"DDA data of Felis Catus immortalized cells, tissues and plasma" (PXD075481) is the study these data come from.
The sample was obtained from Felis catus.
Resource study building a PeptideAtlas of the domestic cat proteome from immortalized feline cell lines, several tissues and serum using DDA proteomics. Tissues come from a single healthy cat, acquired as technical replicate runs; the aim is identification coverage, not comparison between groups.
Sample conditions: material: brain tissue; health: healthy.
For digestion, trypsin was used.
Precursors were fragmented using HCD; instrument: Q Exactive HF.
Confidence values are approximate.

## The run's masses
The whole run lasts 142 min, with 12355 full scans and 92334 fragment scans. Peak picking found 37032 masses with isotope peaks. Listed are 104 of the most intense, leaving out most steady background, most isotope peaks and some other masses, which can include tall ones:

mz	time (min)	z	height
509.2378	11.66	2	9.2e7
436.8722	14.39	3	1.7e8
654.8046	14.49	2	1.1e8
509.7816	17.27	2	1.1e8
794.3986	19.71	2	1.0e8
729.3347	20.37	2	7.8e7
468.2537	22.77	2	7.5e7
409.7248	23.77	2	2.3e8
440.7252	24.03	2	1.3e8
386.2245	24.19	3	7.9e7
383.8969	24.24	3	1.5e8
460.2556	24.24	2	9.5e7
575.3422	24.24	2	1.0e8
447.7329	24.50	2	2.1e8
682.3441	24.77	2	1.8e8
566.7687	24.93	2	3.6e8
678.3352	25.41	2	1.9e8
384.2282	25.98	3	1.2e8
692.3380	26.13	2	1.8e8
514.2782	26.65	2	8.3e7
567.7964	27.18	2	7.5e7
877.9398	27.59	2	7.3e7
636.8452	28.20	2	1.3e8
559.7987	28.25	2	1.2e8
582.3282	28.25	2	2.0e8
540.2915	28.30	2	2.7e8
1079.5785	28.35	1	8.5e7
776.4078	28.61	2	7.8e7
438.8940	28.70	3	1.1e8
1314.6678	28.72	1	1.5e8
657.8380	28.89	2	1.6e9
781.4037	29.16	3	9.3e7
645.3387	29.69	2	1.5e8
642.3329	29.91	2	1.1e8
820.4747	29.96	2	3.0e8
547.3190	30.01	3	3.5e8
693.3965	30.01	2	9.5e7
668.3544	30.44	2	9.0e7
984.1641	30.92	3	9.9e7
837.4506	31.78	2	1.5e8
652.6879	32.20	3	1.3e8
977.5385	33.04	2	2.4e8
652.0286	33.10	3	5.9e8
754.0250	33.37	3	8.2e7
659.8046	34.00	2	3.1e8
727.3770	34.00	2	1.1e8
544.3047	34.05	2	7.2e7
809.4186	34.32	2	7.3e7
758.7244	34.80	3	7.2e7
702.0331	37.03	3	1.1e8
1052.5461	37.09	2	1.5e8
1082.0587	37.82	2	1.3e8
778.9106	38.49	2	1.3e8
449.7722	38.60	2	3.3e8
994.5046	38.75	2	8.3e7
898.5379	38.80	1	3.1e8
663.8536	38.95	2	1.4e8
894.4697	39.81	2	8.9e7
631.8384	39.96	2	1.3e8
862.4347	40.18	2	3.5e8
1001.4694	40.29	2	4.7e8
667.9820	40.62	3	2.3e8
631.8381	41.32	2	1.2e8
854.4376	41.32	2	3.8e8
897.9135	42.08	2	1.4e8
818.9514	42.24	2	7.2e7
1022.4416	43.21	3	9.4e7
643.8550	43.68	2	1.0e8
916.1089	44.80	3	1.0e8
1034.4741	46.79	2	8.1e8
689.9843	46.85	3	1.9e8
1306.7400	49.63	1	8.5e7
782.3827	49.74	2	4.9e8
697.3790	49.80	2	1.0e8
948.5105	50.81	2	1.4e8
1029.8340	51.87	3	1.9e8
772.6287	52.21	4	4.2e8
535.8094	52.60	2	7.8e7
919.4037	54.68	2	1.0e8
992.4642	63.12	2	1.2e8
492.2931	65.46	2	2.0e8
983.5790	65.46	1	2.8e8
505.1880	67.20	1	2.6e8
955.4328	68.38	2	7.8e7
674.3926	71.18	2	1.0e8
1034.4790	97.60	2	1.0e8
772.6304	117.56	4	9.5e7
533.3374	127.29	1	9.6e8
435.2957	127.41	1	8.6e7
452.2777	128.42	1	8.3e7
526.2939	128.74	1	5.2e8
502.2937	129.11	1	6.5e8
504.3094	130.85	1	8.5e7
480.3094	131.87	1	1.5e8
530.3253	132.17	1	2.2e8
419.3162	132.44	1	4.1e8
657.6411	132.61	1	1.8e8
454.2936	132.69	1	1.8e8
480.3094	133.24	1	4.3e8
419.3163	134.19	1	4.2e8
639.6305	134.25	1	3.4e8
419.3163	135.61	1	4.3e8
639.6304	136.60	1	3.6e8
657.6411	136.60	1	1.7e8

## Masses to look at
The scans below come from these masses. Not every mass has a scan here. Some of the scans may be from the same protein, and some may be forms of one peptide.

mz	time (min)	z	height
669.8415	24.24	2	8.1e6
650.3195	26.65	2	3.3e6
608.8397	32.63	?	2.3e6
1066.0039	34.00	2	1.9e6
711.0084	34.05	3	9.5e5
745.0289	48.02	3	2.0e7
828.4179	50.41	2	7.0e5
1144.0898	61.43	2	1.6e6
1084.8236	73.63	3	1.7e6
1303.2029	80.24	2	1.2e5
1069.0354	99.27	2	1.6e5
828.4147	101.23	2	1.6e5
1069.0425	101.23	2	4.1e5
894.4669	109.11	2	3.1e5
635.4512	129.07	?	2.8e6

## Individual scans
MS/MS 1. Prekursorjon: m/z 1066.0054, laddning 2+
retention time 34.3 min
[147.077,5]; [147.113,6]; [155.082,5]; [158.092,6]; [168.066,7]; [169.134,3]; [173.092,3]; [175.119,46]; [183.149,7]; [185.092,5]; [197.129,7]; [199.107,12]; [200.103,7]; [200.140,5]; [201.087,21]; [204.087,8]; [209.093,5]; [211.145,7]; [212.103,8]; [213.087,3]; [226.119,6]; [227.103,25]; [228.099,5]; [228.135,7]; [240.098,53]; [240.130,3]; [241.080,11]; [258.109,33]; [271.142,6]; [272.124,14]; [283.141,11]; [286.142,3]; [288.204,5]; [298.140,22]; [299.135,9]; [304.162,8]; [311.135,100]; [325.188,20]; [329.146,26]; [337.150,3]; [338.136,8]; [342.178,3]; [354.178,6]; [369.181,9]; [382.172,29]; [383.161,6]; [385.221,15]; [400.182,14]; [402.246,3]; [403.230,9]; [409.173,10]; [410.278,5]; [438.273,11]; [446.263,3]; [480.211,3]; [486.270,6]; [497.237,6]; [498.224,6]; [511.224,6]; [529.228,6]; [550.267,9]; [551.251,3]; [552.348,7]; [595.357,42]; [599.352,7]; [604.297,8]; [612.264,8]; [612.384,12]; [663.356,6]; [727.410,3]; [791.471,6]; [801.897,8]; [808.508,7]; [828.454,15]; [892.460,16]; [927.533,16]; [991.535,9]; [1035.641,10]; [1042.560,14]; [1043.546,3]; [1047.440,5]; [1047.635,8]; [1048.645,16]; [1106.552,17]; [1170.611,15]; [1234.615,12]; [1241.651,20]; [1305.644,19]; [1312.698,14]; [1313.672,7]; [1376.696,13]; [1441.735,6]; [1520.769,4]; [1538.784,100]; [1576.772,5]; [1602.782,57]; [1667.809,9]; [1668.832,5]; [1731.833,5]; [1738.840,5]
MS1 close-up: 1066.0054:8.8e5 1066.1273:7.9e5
Best match: EQAAEPEAAQDVTQLM[+15.9949]VER
Estimated confidence: confident
Labelled peaks: 175.119 = y1; 304.162 = y2; 403.230 = y3; 550.267 = y4; 663.356 = y5; 892.460 = y7; 991.535 = y8; 1106.552 = y9; 1234.615 = y10; 1305.644 = y11; 1376.696 = y12; 1602.782 = y14; 801.897 = y14 2+; 1731.833 = y15; 258.109 = b2; 329.146 = b3; 400.182 = b4; 529.228 = b5; 158.092 = y1-NH3; 385.221 = y3-H2O; 486.270 = y4-CH4SO; 599.352 = y5-CH4SO; 727.410 = y6-CH4SO; 828.454 = y7-CH4SO; 927.533 = y8-CH4SO; 1042.560 = y9-CH4SO; 1170.611 = y10-CH4SO; 1241.651 = y11-CH4SO; 1312.698 = y12-CH4SO; 1441.735 = y13-CH4SO; 1538.784 = y14-CH4SO; 240.098 = b2-H2O; 241.080 = b2-NH3; 311.135 = b3-H2O; 382.172 = b4-H2O; 383.161 = b4-NH3; 511.224 = b5-H2O; 173.092 = int(AE-CO); 199.107 = int(EP-CO); 200.103 = int(QA); 201.087 = int(AE); 209.093 = int(EP-H2O); 227.103 = int(EP); 271.142 = int(QAA); 272.124 = int(AAE); 298.140 = int(AEP); 369.181 = int(AAEP); 497.237 = int(PEAAQ); 612.264 = int(PEAAQD)

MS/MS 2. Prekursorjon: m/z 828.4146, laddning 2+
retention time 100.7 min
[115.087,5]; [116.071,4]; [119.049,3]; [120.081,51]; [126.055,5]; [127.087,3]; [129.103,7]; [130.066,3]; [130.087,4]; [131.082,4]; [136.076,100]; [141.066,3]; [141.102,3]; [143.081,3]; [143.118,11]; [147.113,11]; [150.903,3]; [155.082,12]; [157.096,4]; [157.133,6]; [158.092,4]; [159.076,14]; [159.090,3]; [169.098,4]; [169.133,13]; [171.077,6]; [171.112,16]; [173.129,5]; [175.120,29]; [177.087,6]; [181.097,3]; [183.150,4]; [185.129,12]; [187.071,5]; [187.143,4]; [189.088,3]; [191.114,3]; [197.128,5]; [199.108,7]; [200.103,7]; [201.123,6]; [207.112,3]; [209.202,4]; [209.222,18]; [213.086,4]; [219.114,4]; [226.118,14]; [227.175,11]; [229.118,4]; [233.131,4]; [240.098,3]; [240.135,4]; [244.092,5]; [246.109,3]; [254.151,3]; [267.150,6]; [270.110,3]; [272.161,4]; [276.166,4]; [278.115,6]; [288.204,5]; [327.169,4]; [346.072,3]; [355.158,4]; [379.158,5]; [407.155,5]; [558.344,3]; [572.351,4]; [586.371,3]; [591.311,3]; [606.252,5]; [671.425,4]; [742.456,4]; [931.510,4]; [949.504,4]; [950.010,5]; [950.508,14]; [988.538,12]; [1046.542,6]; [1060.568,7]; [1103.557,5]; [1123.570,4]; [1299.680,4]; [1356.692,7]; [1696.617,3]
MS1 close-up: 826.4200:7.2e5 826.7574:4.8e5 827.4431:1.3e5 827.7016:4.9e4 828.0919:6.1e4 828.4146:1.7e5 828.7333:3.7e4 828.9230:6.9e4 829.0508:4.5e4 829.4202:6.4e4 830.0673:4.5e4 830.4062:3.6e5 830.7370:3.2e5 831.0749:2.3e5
Best match: TPTGPVDWTDQLGLR
Estimated confidence: confident
Labelled peaks: 175.120 = y1; 288.204 = y2; 586.371 = y5; 988.538 = y8; 1103.557 = y9; 1299.680 = y11; 1356.692 = y12; 199.108 = b2; 158.092 = y1-NH3; 181.097 = b2-H2O; 171.112 = a2; 272.161 = a3; 159.090 = imm. W

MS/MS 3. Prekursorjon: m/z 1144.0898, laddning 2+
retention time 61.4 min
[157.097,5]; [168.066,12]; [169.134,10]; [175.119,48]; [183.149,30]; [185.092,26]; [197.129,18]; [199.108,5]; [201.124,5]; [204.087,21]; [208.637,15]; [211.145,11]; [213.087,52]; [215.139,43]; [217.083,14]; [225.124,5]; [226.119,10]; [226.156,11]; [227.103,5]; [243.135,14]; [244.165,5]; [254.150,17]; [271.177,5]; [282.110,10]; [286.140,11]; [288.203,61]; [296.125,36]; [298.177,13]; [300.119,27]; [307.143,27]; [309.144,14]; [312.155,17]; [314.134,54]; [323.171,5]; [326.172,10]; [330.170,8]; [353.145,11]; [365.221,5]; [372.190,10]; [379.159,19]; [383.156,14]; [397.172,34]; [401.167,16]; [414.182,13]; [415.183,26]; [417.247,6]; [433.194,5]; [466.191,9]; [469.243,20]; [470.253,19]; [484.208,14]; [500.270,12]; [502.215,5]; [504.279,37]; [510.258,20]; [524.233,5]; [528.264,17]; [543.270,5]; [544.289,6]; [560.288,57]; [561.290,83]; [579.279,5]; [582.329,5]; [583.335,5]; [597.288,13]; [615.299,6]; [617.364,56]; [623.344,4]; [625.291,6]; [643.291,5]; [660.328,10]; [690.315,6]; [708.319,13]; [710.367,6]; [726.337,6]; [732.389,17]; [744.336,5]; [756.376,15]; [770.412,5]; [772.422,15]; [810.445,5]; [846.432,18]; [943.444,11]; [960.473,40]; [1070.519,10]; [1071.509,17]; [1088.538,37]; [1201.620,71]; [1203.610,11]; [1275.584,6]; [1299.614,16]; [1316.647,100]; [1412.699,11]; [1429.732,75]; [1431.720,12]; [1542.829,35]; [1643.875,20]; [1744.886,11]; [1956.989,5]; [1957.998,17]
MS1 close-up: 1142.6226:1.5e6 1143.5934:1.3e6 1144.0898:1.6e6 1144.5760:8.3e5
Best match: no confident match
A peptide near this m/z would explain some peaks: EISPDTTLLDLQNNDISELR, charge 2, m/z 1143.58; its peaks: 175.119 = y1; 243.135 = b2; 288.203 = y2; 417.247 = y3; 504.279 = y4; 617.364 = y5; 643.291 = b6; 732.389 = y6; 744.336 = b7; 846.432 = y7; 960.473 = y8; 1088.538 = y9; 1201.620 = y10; 1316.647 = y11; 1429.732 = y12; 1956.989 = y17

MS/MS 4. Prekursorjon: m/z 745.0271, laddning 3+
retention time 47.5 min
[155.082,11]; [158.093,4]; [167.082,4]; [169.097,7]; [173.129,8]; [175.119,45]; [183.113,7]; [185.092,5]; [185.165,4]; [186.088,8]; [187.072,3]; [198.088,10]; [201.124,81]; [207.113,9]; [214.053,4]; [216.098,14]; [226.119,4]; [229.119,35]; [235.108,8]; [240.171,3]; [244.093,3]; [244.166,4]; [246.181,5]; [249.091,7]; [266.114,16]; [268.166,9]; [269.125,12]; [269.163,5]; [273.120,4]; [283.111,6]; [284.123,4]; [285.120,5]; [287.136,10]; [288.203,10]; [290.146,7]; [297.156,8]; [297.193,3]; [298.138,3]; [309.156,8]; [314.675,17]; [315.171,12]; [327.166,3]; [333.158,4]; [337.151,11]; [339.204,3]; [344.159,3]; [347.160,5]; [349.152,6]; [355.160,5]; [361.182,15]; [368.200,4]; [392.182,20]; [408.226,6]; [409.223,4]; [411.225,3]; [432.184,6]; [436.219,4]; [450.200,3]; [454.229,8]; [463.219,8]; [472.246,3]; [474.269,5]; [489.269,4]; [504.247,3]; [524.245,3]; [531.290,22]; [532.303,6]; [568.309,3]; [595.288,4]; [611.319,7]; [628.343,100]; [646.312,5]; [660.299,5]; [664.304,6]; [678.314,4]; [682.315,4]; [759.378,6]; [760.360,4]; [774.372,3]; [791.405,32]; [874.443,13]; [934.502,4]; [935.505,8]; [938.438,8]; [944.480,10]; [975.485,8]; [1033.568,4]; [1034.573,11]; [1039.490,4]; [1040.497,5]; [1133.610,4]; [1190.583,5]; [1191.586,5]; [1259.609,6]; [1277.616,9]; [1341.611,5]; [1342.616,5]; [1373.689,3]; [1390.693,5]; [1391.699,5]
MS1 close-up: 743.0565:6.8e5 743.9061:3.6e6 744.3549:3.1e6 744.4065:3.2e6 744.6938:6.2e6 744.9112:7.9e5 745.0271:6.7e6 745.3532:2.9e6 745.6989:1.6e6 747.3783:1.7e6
Best match: none found

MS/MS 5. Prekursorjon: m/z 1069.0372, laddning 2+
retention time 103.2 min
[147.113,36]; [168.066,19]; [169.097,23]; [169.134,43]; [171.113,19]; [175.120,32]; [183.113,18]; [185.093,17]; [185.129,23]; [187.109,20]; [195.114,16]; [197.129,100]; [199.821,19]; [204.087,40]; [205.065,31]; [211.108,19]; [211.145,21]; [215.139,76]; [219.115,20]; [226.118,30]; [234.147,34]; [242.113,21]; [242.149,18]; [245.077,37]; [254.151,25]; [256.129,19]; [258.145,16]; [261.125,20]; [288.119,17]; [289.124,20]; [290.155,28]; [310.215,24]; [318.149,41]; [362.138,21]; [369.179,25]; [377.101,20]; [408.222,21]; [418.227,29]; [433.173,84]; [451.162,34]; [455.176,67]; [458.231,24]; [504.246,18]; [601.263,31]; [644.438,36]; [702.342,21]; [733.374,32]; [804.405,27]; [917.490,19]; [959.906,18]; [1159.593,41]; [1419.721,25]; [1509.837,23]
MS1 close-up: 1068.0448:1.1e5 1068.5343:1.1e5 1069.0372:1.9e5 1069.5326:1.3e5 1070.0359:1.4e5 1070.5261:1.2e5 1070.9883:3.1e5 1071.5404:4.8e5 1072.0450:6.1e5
Best match: M[+15.9949]GIDVSVLM[+15.9949]GANIASEVAAEK
Estimated confidence: confident
Labelled peaks: 147.113 = y1; 418.227 = y4; 733.374 = y7; 804.405 = y8; 917.490 = y9; 1159.593 = y12; 1419.721 = y14; 205.065 = b2; 318.149 = b3; 433.173 = b4; 258.145 = y2-H2O; 254.151 = b3-CH4SO; 369.179 = b4-CH4SO; 601.263 = b6-H2O; 290.155 = a3; 242.149 = int(VAA); 288.119 = int(ASE)

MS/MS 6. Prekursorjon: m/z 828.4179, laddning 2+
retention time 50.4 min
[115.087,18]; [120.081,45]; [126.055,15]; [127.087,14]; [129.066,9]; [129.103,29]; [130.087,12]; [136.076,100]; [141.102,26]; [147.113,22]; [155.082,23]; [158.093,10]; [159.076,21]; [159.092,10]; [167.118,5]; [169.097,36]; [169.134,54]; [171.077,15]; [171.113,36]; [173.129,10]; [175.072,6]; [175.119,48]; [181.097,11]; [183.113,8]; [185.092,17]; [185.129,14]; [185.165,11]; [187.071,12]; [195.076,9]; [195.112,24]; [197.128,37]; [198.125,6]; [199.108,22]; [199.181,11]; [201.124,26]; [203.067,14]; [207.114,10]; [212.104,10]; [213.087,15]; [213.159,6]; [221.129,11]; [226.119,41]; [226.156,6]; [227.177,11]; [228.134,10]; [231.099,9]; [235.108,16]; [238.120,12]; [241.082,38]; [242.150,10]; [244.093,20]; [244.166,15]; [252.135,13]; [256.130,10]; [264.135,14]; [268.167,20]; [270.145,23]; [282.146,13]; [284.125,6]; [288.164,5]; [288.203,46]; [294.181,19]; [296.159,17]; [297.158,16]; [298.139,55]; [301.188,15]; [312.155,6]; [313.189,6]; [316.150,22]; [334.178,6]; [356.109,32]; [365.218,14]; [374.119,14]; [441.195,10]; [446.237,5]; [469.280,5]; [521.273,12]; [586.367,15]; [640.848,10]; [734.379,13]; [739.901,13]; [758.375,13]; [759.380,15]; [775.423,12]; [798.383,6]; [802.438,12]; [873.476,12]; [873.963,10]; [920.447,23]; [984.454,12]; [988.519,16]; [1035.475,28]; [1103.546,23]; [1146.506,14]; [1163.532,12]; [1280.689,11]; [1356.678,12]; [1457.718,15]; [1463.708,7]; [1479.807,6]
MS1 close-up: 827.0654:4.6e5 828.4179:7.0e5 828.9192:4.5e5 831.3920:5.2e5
The same precursor as scan 2, but 50 min earlier. Shared peaks include scan 2's b2, y1, y2, y5, y8, y9 and y12.
Best match: TPTGPVDWTDQLGLR
Estimated confidence: confident
Labelled peaks: 175.119 = y1; 288.203 = y2; 586.367 = y5; 802.438 = y7; 988.519 = y8; 1103.546 = y9; 1356.678 = y12; 1457.718 = y13; 199.108 = b2; 158.093 = y1-NH3; 181.097 = b2-H2O; 282.146 = b3-H2O; 1463.708 = b14-H2O; 171.113 = a2; 159.092 = imm. W

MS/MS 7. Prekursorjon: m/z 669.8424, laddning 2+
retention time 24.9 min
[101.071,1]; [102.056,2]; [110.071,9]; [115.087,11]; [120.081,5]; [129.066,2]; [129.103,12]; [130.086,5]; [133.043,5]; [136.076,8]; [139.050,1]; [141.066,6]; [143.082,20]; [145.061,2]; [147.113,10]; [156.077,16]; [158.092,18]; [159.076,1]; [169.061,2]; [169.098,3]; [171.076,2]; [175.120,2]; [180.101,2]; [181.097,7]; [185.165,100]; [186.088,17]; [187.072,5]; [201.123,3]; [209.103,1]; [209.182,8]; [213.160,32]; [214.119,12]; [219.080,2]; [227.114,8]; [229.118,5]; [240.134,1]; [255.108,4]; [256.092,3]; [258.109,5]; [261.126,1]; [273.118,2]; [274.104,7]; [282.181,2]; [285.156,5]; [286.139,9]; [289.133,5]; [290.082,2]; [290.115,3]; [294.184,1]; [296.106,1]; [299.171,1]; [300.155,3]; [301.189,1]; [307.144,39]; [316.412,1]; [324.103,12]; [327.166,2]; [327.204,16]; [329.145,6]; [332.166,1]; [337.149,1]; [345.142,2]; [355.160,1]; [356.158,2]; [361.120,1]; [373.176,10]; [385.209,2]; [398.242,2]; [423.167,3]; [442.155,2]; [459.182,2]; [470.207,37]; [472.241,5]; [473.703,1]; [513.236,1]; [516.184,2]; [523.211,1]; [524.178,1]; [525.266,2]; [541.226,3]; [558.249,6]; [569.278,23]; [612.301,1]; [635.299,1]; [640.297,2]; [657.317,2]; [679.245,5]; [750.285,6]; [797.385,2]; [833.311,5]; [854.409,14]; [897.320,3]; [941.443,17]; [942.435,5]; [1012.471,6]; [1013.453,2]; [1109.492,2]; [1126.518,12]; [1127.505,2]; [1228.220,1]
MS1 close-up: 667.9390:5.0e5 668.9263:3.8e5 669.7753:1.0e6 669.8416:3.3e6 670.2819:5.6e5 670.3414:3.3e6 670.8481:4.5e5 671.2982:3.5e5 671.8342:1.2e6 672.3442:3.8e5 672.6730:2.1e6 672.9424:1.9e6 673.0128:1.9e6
Best match: LVNASGEVVYC[+57.0215]K
Estimated confidence: confident
Labelled peaks: 147.113 = y1; 307.144 = y2; 470.207 = y3; 569.278 = y4; 797.385 = y6; 854.409 = y7; 941.443 = y8; 1012.471 = y9; 1126.518 = y10; 213.160 = b2; 327.204 = b3; 398.242 = b4; 129.103 = y1-H2O; 130.086 = y1-NH3; 289.133 = y2-H2O; 290.115 = y2-NH3; 1109.492 = y10-NH3; 525.266 = b6-NH3; 185.165 = a2; 141.066 = int(AS-H2O); 145.061 = int(SG); 158.092 = int(NA-CO); 159.076 = int(AS); 169.061 = int(GE-H2O); 186.088 = int(NA); 187.072 = int(GE); 201.123 = int(EV-CO); 214.119 = int(VN); 229.118 = int(EV); 255.108 = int(NAS-H2O); 256.092 = int(SGE-H2O); 273.118 = int(NAS); 274.104 = int(SGE); 285.156 = int(VNA); 286.139 = int(GEV); 296.106 = int(YC[+57.0215]-CO); 324.103 = int(YC[+57.0215]); 345.142 = int(ASGE); 385.209 = int(GEVV); 102.056 = imm. E; 133.043 = imm. C(cam); 136.076 = imm. Y

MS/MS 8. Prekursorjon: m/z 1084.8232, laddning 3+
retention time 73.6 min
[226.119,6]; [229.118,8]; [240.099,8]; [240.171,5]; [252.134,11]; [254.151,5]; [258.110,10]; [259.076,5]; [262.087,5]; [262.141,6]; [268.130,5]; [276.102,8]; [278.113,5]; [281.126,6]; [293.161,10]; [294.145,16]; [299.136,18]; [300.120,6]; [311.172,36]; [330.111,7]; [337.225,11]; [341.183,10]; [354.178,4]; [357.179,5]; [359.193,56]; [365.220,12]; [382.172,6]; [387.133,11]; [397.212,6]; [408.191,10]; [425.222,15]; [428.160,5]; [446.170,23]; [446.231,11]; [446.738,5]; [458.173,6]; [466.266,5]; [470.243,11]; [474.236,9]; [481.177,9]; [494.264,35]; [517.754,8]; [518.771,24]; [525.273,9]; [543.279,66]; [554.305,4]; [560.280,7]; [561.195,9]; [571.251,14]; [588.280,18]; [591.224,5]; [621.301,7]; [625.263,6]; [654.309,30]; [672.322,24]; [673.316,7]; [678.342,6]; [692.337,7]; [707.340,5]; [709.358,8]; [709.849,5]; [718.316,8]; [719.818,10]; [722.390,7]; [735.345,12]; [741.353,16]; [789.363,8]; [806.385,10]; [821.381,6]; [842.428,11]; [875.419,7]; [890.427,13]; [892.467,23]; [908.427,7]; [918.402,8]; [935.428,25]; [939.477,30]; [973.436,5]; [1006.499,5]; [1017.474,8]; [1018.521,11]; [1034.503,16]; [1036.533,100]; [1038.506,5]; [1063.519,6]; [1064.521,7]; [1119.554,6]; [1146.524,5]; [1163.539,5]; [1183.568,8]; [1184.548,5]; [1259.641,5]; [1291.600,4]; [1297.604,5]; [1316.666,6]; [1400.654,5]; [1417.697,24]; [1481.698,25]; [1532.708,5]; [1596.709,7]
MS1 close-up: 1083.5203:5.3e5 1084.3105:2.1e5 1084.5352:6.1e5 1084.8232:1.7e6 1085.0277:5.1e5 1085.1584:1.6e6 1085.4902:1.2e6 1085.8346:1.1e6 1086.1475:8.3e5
Best match: NPVNYFAEVEQM[+15.9949]AFDPSNM[+15.9949]PPGIEPSPDK
Estimated confidence: confident
Labelled peaks: 262.141 = y2; 359.193 = y3; 543.279 = y5; 672.322 = y6; 842.428 = y8; 939.477 = y9; 470.243 = y9 2+; 1036.533 = y10; 518.771 = y10 2+; 1183.568 = y11; 1297.604 = y12; 1481.698 = y14; 741.353 = y14 2+; 311.172 = b3; 588.280 = b5; 735.345 = b6; 806.385 = b7; 935.428 = b8; 1034.503 = b9; 1163.539 = b10; 1291.600 = b11; 341.183 = y3-H2O; 525.273 = y5-H2O; 654.309 = y6-H2O; 1018.521 = y10-H2O; 1417.697 = y14-CH4SO; 709.358 = y14-CH4SO 2+; 293.161 = b3-H2O; 294.145 = b3-NH3; 408.191 = b4-NH3; 571.251 = b5-NH3; 718.316 = b6-NH3; 789.363 = b7-NH3; 918.402 = b8-NH3; 1017.474 = b9-NH3; 560.280 = a5; 1006.499 = a9; 229.118 = int(EV); 240.099 = int(EQ-H2O); 252.134 = int(PPG); 258.110 = int(EQ); 262.087 = int(NM[+15.9949]); 276.102 = int(QM[+15.9949]); 278.113 = int(NY); 281.126 = int(PSN-H2O); 299.136 = int(PSN); 300.120 = int(DPS); 357.179 = int(VEQ); 365.220 = int(PPGI); 397.212 = int(PGIE); 446.170 = int(PSNM[+15.9949]); 474.236 = int(PVNY); 481.177 = int(M[+15.9949]AFD); 494.264 = int(PPGIE); 621.301 = int(PVNYF)

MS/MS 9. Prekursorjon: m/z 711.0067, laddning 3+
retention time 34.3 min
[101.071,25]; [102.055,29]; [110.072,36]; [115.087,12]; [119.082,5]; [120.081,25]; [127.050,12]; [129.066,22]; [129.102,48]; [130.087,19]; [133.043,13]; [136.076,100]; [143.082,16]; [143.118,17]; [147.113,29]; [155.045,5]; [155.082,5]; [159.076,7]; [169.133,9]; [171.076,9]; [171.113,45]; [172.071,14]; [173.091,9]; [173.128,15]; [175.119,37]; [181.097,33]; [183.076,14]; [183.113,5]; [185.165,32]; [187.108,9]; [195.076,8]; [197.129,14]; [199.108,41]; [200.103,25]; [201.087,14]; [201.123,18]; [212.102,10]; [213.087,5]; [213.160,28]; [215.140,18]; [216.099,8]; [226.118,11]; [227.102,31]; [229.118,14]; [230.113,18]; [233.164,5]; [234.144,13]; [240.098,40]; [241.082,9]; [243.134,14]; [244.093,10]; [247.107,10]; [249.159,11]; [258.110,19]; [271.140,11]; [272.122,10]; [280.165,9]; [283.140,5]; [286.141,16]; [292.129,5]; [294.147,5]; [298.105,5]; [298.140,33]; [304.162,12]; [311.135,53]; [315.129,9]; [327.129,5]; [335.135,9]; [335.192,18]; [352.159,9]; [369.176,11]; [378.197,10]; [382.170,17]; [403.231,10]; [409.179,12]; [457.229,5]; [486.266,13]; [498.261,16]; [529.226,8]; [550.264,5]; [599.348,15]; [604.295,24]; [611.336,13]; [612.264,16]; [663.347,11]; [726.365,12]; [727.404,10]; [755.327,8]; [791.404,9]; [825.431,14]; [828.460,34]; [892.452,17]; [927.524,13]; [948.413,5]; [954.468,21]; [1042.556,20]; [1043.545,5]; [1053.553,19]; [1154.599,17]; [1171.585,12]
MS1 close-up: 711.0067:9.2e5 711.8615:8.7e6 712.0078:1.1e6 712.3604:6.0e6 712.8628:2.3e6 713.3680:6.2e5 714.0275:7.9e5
The same neutral mass as scan 1, at another charge and at about the same time. The peaks in common include that scan's b2, b5, y1, y2, y3, y4, y5 and y7.
Best match: EQAAEPEAAQDVTQLM[+15.9949]VER
Estimated confidence: confident
Labelled peaks: 175.119 = y1; 304.162 = y2; 403.231 = y3; 550.264 = y4; 663.347 = y5; 791.404 = y6; 892.452 = y7; 258.110 = b2; 529.226 = b5; 755.327 = b7; 486.266 = y4-CH4SO; 599.348 = y5-CH4SO; 828.460 = y7-CH4SO; 927.524 = y8-CH4SO; 1042.556 = y9-CH4SO; 240.098 = b2-H2O; 241.082 = b2-NH3; 311.135 = b3-H2O; 382.170 = b4-H2O; 102.055 = a1; 230.113 = a2; 101.071 = imm. Q
Likely co-fragmented peptide: GNPTVEVDLYTSK, charge 2, m/z 711.86; its peaks: 147.113 = y1; 172.071 = b2; 234.144 = y2; 335.192 = y3; 726.365 = y6; 825.431 = y7; 1053.553 = y9; 1154.599 = y10

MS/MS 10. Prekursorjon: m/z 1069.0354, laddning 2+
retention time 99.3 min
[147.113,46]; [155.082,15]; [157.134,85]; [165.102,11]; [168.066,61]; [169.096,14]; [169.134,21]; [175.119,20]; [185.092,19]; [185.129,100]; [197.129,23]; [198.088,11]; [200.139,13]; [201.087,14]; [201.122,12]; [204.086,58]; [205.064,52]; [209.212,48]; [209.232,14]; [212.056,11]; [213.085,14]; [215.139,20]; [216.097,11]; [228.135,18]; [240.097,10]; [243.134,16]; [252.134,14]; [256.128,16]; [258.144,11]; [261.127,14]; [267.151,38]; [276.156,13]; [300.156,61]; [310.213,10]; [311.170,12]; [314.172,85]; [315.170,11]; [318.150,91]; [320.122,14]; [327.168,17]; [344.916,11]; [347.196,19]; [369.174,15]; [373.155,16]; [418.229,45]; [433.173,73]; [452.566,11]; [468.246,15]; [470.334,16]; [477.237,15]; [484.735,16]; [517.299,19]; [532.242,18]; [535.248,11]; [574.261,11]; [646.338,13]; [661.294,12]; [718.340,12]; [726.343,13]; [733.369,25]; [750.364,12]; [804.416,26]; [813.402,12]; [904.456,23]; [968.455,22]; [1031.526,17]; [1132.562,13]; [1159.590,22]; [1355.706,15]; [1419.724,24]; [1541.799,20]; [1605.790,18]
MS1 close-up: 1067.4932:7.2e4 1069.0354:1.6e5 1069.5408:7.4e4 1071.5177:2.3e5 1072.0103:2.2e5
The same precursor as scan 5, but 4 min earlier. Shared peaks include scan 5's b3, b4, y1, y4, y7, y8, y12 and y14.
Best match: M[+15.9949]GIDVSVLM[+15.9949]GANIASEVAAEK
Estimated confidence: confident
Labelled peaks: 147.113 = y1; 276.156 = y2; 347.196 = y3; 418.229 = y4; 517.299 = y5; 646.338 = y6; 733.369 = y7; 804.416 = y8; 1031.526 = y10; 1159.590 = y12; 1419.724 = y14; 1605.790 = y16; 205.064 = b2; 318.150 = b3; 433.173 = b4; 532.242 = b5; 718.340 = b7; 258.144 = y2-H2O; 1355.706 = y14-CH4SO; 369.174 = b4-CH4SO; 468.246 = b5-CH4SO; 813.402 = b8-H2O; 300.156 = int(EVA)

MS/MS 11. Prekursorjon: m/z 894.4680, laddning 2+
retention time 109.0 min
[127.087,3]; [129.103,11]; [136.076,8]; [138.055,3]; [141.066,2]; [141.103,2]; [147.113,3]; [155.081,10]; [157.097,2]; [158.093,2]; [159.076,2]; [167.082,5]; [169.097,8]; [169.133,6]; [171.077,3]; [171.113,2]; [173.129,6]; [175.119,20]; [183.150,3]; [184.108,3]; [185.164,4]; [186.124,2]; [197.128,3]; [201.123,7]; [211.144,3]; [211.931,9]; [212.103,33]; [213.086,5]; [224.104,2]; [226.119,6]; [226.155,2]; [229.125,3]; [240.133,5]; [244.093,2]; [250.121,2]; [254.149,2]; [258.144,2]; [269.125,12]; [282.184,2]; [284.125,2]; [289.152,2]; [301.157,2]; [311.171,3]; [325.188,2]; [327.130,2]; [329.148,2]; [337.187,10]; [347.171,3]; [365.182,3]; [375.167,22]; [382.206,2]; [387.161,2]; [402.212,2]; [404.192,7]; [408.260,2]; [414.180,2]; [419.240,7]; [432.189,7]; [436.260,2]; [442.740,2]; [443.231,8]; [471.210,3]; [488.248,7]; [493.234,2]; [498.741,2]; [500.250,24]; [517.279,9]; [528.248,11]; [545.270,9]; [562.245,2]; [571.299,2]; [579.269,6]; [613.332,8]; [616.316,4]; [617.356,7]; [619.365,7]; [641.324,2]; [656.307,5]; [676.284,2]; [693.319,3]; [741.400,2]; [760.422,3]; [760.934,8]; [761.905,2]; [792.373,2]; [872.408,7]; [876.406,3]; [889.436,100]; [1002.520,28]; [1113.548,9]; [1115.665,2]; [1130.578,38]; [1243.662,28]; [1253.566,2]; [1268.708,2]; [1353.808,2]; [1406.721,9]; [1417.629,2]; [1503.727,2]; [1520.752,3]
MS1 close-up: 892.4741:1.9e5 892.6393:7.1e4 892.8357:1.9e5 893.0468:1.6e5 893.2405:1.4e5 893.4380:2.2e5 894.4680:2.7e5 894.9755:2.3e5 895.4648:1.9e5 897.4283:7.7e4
Best match: LGPNYLQIPVNC[+57.0215]PFR
Estimated confidence: confident
Labelled peaks: 175.119 = y1; 419.240 = y3; 579.269 = y4; 693.319 = y5; 792.373 = y6; 889.436 = y7; 1002.520 = y8; 1130.578 = y9; 1243.662 = y10; 1406.721 = y11; 1520.752 = y12; 171.113 = b2; 382.206 = b4; 545.270 = b5; 158.093 = y1-NH3; 402.212 = y3-NH3; 562.245 = y4-NH3; 676.284 = y5-NH3; 872.408 = y7-NH3; 1113.548 = y9-NH3; 1503.727 = y12-NH3; 365.182 = b4-NH3; 528.248 = b5-NH3; 641.324 = b6-NH3; 517.279 = a5; 127.087 = int(GP-CO); 155.081 = int(GP); 169.133 = int(PV-CO); 183.150 = int(IP-CO); 184.108 = int(PN-CO); 197.128 = int(PV); 211.144 = int(IP); 212.103 = int(PN); 269.125 = int(GPN); 311.171 = int(PVN); 375.167 = int(PNY); 432.189 = int(GPNY); 488.248 = int(PNYL); 136.076 = imm. Y

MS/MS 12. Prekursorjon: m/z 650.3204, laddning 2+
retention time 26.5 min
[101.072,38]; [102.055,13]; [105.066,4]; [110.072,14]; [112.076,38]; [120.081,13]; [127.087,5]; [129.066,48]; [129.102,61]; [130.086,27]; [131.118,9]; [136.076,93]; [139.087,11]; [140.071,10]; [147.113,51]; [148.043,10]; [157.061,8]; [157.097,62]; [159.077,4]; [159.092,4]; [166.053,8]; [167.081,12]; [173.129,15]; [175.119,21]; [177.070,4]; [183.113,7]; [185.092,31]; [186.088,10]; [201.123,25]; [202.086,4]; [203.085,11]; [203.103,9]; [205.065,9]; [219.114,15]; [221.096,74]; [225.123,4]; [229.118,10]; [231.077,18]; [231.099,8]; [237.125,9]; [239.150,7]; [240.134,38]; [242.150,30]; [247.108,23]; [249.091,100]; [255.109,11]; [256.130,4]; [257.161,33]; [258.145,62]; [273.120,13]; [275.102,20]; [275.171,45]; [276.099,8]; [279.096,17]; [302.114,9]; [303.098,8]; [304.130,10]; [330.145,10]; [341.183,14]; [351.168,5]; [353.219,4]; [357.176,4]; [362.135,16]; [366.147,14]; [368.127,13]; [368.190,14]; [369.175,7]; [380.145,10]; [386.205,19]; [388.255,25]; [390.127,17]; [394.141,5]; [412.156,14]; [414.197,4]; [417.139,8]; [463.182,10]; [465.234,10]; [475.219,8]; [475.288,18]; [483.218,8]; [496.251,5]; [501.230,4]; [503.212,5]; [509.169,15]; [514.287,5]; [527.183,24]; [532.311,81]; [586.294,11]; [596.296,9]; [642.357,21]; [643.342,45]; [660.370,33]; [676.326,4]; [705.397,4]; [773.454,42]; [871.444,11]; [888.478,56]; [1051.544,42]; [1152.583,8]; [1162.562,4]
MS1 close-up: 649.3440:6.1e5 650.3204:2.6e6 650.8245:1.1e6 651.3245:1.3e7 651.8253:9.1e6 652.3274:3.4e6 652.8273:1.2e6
Best match: M[+15.9949]TYDIQGSLQK
Estimated confidence: confident
Labelled peaks: 147.113 = y1; 275.171 = y2; 388.255 = y3; 475.288 = y4; 532.311 = y5; 660.370 = y6; 773.454 = y7; 888.478 = y8; 1051.544 = y9; 1152.583 = y10; 249.091 = b2; 412.156 = b3; 527.183 = b4; 129.102 = y1-H2O; 130.086 = y1-NH3; 257.161 = y2-H2O; 258.145 = y2-NH3; 642.357 = y6-H2O; 643.342 = y6-NH3; 185.092 = b2-CH4SO; 231.077 = b2-H2O; 394.141 = b3-H2O; 463.182 = b4-CH4SO; 509.169 = b4-H2O; 221.096 = a2; 173.129 = int(SL-CO); 183.113 = int(SL-H2O); 186.088 = int(QG); 201.123 = int(SL); 229.118 = int(DI); 242.150 = int(IQ); 255.109 = int(QGS-H2O); 273.120 = int(QGS); 279.096 = int(YD); 357.176 = int(DIQ); 362.135 = int(TYD-H2O); 380.145 = int(TYD); 386.205 = int(IQGS); 414.197 = int(DIQG); 101.072 = imm. Q; 136.076 = imm. Y

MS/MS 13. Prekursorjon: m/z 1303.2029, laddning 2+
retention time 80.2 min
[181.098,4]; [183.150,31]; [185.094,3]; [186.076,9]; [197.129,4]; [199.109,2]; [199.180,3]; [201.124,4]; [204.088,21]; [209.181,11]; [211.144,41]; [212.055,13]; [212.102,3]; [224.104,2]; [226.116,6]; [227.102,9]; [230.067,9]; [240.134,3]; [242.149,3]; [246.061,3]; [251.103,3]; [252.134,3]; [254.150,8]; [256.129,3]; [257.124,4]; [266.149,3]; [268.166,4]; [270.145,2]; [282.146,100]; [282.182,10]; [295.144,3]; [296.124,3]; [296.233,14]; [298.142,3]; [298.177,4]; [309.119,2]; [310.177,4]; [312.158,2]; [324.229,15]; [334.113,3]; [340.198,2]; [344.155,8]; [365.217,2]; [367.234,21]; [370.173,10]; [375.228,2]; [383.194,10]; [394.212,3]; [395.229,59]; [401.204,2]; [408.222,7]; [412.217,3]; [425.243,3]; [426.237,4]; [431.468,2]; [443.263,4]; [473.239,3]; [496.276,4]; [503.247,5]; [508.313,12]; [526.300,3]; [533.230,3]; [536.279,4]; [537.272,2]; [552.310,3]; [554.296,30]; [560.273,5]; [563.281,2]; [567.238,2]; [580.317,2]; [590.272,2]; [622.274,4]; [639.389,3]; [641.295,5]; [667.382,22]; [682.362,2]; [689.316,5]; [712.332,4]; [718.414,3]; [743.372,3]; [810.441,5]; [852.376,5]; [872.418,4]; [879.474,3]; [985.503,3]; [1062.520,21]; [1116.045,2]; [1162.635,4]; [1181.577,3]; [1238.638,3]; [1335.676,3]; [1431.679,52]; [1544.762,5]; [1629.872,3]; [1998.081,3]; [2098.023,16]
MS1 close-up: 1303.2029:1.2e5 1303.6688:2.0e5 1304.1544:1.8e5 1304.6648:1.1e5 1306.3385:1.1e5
Best match: [+42.0106]-AAPLIPLSQQIPTGNPLYESYYK
Estimated confidence: confident
Labelled peaks: 310.177 = y2; 473.239 = y3; 560.273 = y4; 689.316 = y5; 852.376 = y6; 1062.520 = y8; 1431.679 = y12; 1544.762 = y13; 185.094 = b2; 282.146 = b3; 395.229 = b4; 508.313 = b5; 254.150 = a3; 367.234 = a4; 256.129 = int(PTG); 282.182 = int(APL); 298.177 = int(PLS); 324.229 = int(PLI); 344.155 = int(SQQ); 370.173 = int(PTGN); 426.237 = int(PLSQ); 503.247 = int(PLYE); 554.296 = int(PLSQQ); 667.382 = int(PLSQQI)

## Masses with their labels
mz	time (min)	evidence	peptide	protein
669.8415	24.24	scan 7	LVNASGEVVYC[+57.0215]K	CAT
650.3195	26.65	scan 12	M[+15.9949]TYDIQGSLQK	AP3D1
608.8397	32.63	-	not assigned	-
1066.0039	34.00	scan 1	EQAAEPEAAQDVTQLM[+15.9949]VER	AP3D1
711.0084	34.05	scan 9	EQAAEPEAAQDVTQLM[+15.9949]VER	AP3D1
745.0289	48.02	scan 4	not assigned	-
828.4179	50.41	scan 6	TPTGPVDWTDQLGLR	TNKS1BP1
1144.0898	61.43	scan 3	not assigned	-
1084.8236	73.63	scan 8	NPVNYFAEVEQM[+15.9949]AFDPSNM[+15.9949]PPGIEPSPDK	CAT
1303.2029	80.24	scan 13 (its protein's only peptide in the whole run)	[+42.0106]-AAPLIPLSQQIPTGNPLYESYYK	EPS15L1 (rests on one peptide)
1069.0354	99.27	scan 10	M[+15.9949]GIDVSVLM[+15.9949]GANIASEVAAEK	GPD1L
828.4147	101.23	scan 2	TPTGPVDWTDQLGLR	TNKS1BP1
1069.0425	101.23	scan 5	M[+15.9949]GIDVSVLM[+15.9949]GANIASEVAAEK	GPD1L
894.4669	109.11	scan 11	LGPNYLQIPVNC[+57.0215]PFR	CAT
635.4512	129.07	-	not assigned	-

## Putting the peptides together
- Scans 1, 9 and 12: 2 peptides of AP-3 complex subunit delta domain-containing protein (AP3D1, A0ABI8AS10). These scans cover residues 538-556 and 996-1006 of its 1216 residues.
- Scans 7, 8 and 11: 3 peptides of Catalase (CAT, A0ABI7Z8B7). These scans cover residues 222-233, 321-349 and 366-380 of its 541 residues.